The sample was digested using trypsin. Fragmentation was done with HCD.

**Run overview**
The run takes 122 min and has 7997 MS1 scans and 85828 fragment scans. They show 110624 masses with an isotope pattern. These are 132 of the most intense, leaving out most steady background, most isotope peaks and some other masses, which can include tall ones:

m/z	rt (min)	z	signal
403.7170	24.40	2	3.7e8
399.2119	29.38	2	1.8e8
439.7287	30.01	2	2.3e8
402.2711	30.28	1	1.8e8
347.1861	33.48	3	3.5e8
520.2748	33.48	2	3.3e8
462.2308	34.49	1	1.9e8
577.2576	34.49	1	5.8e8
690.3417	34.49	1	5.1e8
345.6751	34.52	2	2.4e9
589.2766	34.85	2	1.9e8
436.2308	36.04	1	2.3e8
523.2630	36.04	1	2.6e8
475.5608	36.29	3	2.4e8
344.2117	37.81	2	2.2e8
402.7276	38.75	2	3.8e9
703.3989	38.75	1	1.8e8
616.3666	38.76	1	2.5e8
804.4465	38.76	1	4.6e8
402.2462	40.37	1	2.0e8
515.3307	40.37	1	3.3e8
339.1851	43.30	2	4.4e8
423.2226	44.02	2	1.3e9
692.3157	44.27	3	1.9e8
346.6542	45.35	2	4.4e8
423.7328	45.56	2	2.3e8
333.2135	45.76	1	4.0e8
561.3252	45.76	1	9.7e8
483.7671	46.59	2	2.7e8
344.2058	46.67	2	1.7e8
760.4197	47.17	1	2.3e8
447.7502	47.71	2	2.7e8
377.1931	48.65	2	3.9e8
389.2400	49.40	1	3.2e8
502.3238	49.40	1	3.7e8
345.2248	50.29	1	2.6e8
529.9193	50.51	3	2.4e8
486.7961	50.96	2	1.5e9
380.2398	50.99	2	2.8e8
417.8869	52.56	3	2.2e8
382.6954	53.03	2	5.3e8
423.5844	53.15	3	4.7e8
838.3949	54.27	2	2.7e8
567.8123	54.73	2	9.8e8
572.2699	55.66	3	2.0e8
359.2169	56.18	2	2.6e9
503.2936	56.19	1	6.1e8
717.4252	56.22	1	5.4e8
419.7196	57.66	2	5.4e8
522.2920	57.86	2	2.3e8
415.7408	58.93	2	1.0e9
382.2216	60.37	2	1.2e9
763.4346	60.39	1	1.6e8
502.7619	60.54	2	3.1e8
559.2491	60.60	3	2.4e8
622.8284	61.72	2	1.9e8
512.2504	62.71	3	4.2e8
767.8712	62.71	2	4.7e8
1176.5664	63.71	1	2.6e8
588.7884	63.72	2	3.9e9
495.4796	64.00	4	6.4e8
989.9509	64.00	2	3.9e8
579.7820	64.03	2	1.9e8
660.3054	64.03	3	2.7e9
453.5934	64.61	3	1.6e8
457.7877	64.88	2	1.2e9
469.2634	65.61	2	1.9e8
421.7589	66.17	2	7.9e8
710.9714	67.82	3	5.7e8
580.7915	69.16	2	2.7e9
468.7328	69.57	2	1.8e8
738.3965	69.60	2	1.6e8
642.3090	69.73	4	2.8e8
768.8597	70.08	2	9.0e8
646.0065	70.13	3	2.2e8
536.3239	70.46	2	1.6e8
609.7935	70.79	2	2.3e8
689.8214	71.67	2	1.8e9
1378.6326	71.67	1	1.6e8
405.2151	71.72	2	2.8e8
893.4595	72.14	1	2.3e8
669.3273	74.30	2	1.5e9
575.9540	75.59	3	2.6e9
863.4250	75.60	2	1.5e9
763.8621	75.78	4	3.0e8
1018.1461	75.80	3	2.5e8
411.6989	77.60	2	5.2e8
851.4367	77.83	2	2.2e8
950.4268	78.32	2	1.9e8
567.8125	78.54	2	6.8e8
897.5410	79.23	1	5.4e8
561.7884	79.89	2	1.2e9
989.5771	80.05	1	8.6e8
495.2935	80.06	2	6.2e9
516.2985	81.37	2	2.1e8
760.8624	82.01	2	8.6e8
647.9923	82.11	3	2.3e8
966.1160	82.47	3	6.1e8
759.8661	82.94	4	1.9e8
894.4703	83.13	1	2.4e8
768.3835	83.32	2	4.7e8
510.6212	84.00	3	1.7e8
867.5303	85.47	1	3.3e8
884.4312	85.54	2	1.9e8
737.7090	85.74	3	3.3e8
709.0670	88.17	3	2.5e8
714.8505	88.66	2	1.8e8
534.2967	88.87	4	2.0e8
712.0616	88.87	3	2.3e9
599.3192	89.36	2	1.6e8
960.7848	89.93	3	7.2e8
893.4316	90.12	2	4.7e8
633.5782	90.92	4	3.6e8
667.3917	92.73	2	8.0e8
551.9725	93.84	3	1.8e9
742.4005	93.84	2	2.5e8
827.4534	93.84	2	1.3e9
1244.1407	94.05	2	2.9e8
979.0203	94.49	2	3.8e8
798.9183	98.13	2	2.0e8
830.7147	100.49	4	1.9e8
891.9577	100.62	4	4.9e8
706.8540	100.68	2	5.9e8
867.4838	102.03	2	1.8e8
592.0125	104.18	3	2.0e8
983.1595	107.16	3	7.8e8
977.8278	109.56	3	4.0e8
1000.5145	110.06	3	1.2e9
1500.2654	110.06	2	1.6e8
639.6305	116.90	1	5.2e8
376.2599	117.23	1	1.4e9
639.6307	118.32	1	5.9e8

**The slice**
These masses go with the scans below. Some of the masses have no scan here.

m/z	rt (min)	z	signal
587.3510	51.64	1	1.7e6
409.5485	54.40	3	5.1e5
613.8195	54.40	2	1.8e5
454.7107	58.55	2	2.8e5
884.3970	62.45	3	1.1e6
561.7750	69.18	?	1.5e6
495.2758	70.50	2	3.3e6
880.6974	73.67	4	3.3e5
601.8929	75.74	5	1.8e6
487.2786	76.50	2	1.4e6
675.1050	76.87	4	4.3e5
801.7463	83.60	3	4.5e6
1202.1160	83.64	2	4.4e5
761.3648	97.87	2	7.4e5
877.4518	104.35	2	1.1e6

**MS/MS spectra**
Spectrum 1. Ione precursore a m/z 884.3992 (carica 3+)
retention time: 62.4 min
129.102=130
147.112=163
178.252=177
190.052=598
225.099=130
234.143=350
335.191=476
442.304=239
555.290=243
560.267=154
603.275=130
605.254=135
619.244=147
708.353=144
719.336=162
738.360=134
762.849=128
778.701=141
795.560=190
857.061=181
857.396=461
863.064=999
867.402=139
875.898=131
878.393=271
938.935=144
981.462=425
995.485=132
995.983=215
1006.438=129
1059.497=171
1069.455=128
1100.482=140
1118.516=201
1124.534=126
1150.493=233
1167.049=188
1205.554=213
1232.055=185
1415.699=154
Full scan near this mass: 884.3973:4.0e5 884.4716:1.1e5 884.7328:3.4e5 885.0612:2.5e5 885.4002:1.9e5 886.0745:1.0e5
Peaks accounted for: 147.112: y1 +K; 234.143: y2 +S; 335.191: y3 +T; 981.462: y10; 1118.516: y11 +H; 1205.554: y12 +S; 603.275: y12^2+; 129.102: y1-H2O; 719.336: y14-H2O^2+; 878.393: precursor-NH3^3+
Call: M[+15.9949]ESQQLSN[+0.9840]YPHISHGSAC[+71.0371]ASVTSK at M+1
Match confidence: tentative
Also possible: M[+15.9949]ESQ[+0.9840]QLSNYPHISHGSAC[+71.0371]ASVTSK at M+1 [doubtful]; M[+15.9949]ESQQ[+0.9840]LSNYPHISHGSAC[+71.0371]ASVTSK at M+1 [doubtful]

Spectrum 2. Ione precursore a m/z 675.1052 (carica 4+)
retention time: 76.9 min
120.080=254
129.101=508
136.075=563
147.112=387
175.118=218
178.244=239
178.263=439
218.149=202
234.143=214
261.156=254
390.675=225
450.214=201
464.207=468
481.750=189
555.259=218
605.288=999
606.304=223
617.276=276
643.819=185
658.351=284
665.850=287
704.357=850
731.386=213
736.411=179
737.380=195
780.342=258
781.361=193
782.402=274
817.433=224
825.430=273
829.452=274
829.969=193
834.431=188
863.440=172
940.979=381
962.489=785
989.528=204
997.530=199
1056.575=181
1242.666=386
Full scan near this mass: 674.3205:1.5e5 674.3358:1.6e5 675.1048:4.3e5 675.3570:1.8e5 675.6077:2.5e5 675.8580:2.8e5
Peaks accounted for: 147.112: y1 +K; 261.156: y2 +N; 605.288: y6; 704.357: y7 +V; 817.433: y8 +I; 989.528: y10 +TA; 1242.666: y13 +PGV; 736.411: y15^2+ +TK; 829.452: y17^2+ +SV; 617.276: b6; 780.342: b7 +Y; 390.675: b7^2+; 464.207: b8^2+ +F; 940.979: b18^2+; 997.530: b19^2+ +I; 129.101: y1-H2O; 555.259: b10-H2O^2+; 120.080: imm(F); 136.075: imm(Y)
Call: AAAHEHYFLSVTKPGVTAIVGTEGNK
Match confidence: fairly confident
Also possible: -

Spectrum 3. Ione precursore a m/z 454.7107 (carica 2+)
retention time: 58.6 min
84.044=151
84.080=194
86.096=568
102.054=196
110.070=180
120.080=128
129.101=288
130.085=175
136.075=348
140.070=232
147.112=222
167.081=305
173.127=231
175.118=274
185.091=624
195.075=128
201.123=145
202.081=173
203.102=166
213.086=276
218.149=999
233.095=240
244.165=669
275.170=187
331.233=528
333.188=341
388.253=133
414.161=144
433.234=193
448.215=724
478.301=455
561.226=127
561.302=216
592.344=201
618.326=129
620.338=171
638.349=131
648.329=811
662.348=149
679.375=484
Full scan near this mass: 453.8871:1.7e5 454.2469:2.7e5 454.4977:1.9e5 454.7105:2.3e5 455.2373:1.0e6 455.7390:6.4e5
Peaks accounted for: 175.118: y1 +R; 333.188: y3 +SA; 448.215: y4 +D; 561.302: y5 +L; 648.329: y6 +S; 102.054: a1; 233.095: a2; 84.044: imm(E-H2O); 86.096: imm(L/I)
Call: EMSLDSAR
Match confidence: confident
Also possible: -

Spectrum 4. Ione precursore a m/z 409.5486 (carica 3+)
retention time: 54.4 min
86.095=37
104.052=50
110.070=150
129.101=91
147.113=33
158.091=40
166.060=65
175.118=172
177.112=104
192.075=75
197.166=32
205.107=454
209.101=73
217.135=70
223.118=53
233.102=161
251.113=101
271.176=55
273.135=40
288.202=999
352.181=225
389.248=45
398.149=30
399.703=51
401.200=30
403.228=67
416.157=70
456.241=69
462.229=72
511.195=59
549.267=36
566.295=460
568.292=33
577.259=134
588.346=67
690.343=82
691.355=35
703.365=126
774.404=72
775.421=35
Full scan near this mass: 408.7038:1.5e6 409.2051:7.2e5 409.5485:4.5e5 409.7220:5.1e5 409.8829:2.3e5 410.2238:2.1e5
Peaks accounted for: 175.118: y1 +R; 288.202: y2 +I; 389.248: y3 +T; 588.346: y5 +AQ; 703.365: y6 +N(deam); 774.404: y7 +A; 456.241: y8^2+ +H; 158.091: y1-NH3; 271.176: y2-NH3; 217.135: a2; 209.101: int AH; 86.095: imm(L/I); 104.052: imm(M); 110.070: imm(H)
Call: MLAHAN(deam)AQTIR
Match confidence: confident
Also possible: -

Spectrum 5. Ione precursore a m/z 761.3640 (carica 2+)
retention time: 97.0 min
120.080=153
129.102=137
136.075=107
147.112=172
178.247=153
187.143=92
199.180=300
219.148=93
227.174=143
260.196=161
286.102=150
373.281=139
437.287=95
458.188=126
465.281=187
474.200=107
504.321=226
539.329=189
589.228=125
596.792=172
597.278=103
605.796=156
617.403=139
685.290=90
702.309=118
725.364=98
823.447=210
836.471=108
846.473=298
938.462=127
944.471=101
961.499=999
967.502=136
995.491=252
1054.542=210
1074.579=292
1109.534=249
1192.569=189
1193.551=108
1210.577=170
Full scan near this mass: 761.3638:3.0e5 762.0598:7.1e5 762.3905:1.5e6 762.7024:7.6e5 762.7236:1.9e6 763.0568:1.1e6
Peaks accounted for: nothing assigned
Call: unassigned

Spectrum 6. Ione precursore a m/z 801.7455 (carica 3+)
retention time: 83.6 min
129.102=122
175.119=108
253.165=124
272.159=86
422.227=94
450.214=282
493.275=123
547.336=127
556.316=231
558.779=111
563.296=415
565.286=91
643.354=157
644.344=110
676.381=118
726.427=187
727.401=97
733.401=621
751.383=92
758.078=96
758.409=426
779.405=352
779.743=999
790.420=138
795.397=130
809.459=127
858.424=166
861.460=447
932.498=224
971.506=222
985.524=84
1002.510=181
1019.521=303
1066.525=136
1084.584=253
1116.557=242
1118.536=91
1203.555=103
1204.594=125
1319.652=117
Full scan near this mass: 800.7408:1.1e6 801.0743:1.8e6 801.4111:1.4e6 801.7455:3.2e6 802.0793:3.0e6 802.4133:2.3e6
Peaks accounted for: 175.119: y1 +R; 450.214: y3 +TC[+71.0371]; 563.296: y4 +I; 676.381: y5 +I; 733.401: y6 +G; 861.460: y7 +Q; 932.498: y8 +A; 1019.521: y9 +S; 1204.594: y11 +GQ; 1319.652: y12 +N[+0.9840]; 1066.525: y19^2+; 272.159: b3 +SAL; 858.424: b8; 971.506: b9 +L; 1084.584: b10 +L; 422.227: y7-H2O^2+; 1002.510: y9-NH3; 565.286: y10-H2O^2+
Call: SALEAEKELLN[+0.9840]GQSAQGIITC[+71.0371]R
Match confidence: fairly confident
Also possible: -

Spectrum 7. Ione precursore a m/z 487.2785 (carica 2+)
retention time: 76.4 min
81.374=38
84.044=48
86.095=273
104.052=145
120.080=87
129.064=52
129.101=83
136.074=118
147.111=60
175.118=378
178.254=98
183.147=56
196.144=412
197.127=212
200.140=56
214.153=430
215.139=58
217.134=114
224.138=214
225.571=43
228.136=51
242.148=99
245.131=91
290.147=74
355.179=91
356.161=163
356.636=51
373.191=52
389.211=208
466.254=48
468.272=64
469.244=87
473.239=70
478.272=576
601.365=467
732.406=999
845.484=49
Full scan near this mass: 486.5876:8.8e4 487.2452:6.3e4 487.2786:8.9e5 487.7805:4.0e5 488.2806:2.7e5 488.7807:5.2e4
Peaks accounted for: 175.118: y1 +R; 290.147: y2 +D; 389.211: y3 +V; 601.365: y5 +IV; 732.406: y6 +M; 845.484: y7 +I; 242.148: b2 +QI; 373.191: b3 +M; 224.138: b2-H2O; 355.179: b3-H2O; 356.161: b3-NH3; 469.244: b4-NH3; 214.153: a2; 478.272: precursor-H2O^2+; 217.134: int IM-CO; 245.131: int IM; 84.044: imm(Q-NH3); 86.095: imm(L/I); 104.052: imm(M)
Call: QIMIVVDR
Match confidence: confident
Also possible: -

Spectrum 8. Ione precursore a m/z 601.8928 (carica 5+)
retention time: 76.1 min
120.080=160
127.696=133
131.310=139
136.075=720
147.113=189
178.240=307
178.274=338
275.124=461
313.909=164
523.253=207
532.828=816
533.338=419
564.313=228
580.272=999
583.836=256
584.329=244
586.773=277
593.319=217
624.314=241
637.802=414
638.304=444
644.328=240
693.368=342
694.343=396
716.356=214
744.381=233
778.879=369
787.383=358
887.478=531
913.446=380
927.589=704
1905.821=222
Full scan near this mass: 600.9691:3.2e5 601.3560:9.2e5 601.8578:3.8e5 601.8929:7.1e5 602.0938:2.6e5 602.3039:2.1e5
Peaks accounted for: 147.113: y1 +K; 523.253: y5; 580.272: y6 +G; 693.368: y7 +L; 913.446: y9 +GY; 637.802: b12^2+; 694.343: b13^2+ +I; 787.383: b15^2+ +VS; 778.879: b15-NH3^2+; 120.080: imm(F); 136.075: imm(Y); 638.304: b12^2+ isotope
Call: KGDAIHHGHSYAIVSPGNSYGYLGGGFDK at M+1
Match confidence: fairly confident
Also possible: -

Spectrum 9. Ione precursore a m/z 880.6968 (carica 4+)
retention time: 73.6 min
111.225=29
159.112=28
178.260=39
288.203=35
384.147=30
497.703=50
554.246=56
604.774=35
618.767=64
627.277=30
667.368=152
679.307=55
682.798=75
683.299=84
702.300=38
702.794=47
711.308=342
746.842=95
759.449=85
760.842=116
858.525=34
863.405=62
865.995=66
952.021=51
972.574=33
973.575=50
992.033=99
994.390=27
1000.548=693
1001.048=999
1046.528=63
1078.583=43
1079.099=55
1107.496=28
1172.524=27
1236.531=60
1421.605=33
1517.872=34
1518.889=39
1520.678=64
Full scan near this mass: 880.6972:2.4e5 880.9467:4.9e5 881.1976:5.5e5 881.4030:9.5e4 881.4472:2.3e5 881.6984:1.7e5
Peaks accounted for: 288.203: y2 +IR; 972.574: y8; 1517.872: y13; 759.449: y13^2+; 865.995: y15^2+ +NV; 952.021: y17^2+ +GD; 1000.548: y18^2+ +P; 667.368: y18^3+; 1078.583: y20^2+ +GV; 994.390: b8; 497.703: b8^2+; 1107.496: b9 +L; 554.246: b9^2+; 1236.531: b10 +E; 618.767: b10^2+; 682.798: b11^2+ +Q; 1421.605: b12 +G; 711.308: b12^2+; 1520.678: b13 +V; 760.842: b13^2+; 992.033: y18-NH3^2+; 1172.524: b10-CH4SO; 702.300: b12-H2O^2+; 702.794: b12-NH3^2+; 159.112: a2; 384.147: int PGDN; 683.299: b11^2+ isotope; 1001.048: y18^2+ isotope
Call: SVEM(ox)HHEQLEQGVPGDNVGFNVKNVSVK(me2)EIR
Match confidence: doubtful
Also possible: -

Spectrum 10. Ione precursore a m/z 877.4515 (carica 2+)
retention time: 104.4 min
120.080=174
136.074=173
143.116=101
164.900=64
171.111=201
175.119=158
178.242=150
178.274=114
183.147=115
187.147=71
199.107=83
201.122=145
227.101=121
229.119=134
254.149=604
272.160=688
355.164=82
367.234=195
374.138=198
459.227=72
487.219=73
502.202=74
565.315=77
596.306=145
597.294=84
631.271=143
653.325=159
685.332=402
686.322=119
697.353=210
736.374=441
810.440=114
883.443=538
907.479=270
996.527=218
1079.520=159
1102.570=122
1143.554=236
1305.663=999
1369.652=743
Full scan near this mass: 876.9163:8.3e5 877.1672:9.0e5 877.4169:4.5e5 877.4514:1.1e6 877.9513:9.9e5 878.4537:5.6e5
Peaks accounted for: 175.119: y1 +R; 565.315: y4 +NYI; 736.374: y6 +GN; 883.443: y7 +F; 996.527: y8 +I; 1143.554: y9 +M(ox); 1369.652: y11 +PE; 685.332: y11^2+; 171.111: b2 +GL; 272.160: b3 +T; 1305.663: y11-CH4SO; 254.149: b3-H2O; 367.234: b4-H2O; 143.116: a2; 199.107: int PE-CO; 227.101: int PE; 374.138: int PEM(ox); 487.219: int LPEM(ox); 120.080: imm(F); 136.074: imm(Y)
Call: GLTLPEM(ox)IFGNNYIR
Match confidence: confident
Also possible: -

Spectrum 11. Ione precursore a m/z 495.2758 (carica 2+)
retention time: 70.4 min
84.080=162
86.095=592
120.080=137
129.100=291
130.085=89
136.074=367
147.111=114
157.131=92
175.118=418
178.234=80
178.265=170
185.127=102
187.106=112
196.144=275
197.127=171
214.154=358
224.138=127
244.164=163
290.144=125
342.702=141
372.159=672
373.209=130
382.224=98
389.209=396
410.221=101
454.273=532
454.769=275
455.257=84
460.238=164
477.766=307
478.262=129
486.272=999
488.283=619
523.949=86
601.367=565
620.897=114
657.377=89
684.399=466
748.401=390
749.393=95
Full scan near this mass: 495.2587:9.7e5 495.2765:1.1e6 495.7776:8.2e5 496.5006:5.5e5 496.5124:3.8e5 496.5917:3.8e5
Compared with scan 7, the neutral mass is about 15.99 Da heavier. The peaks in common include scan 7's y1, y2, y3 and y5. Shifted by that mass: that scan's y6 to 748.401.
Peaks accounted for: 175.118: y1 +R; 290.144: y2 +D; 389.209: y3 +V; 488.283: y4 +V; 601.367: y5 +I; 748.401: y6 +M(ox); 684.399: y6-CH4SO; 224.138: b2-H2O; 372.159: b3-NH3; 214.154: a2; 486.272: precursor-H2O^2+; 86.095: imm(L/I)
Call: QIM(ox)IVVDR
Match confidence: confident
Also possible: -

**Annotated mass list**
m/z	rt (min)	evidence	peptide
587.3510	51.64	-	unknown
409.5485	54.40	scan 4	MLAHAN(deam)AQTIR
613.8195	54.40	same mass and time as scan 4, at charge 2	MLAHAN(deam)AQTIR
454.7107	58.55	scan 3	EMSLDSAR
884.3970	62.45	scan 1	M[+15.9949]ESQQLSN[+0.9840]YPHISHGSAC[+71.0371]ASVTSK at M+1 (only a guess)
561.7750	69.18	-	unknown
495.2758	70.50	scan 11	QIM(ox)IVVDR
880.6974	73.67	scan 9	SVEM(ox)HHEQLEQGVPGDNVGFNVKNVSVK(me2)EIR (only a guess)
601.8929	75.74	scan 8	KGDAIHHGHSYAIVSPGNSYGYLGGGFDK at M+1
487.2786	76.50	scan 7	QIMIVVDR
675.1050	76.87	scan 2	AAAHEHYFLSVTKPGVTAIVGTEGNK
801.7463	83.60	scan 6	SALEAEKELLN[+0.9840]GQSAQGIITC[+71.0371]R
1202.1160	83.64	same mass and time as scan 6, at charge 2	SALEAEKELLN[+0.9840]GQSAQGIITC[+71.0371]R
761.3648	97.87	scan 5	unknown
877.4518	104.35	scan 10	GLTLPEM(ox)IFGNNYIR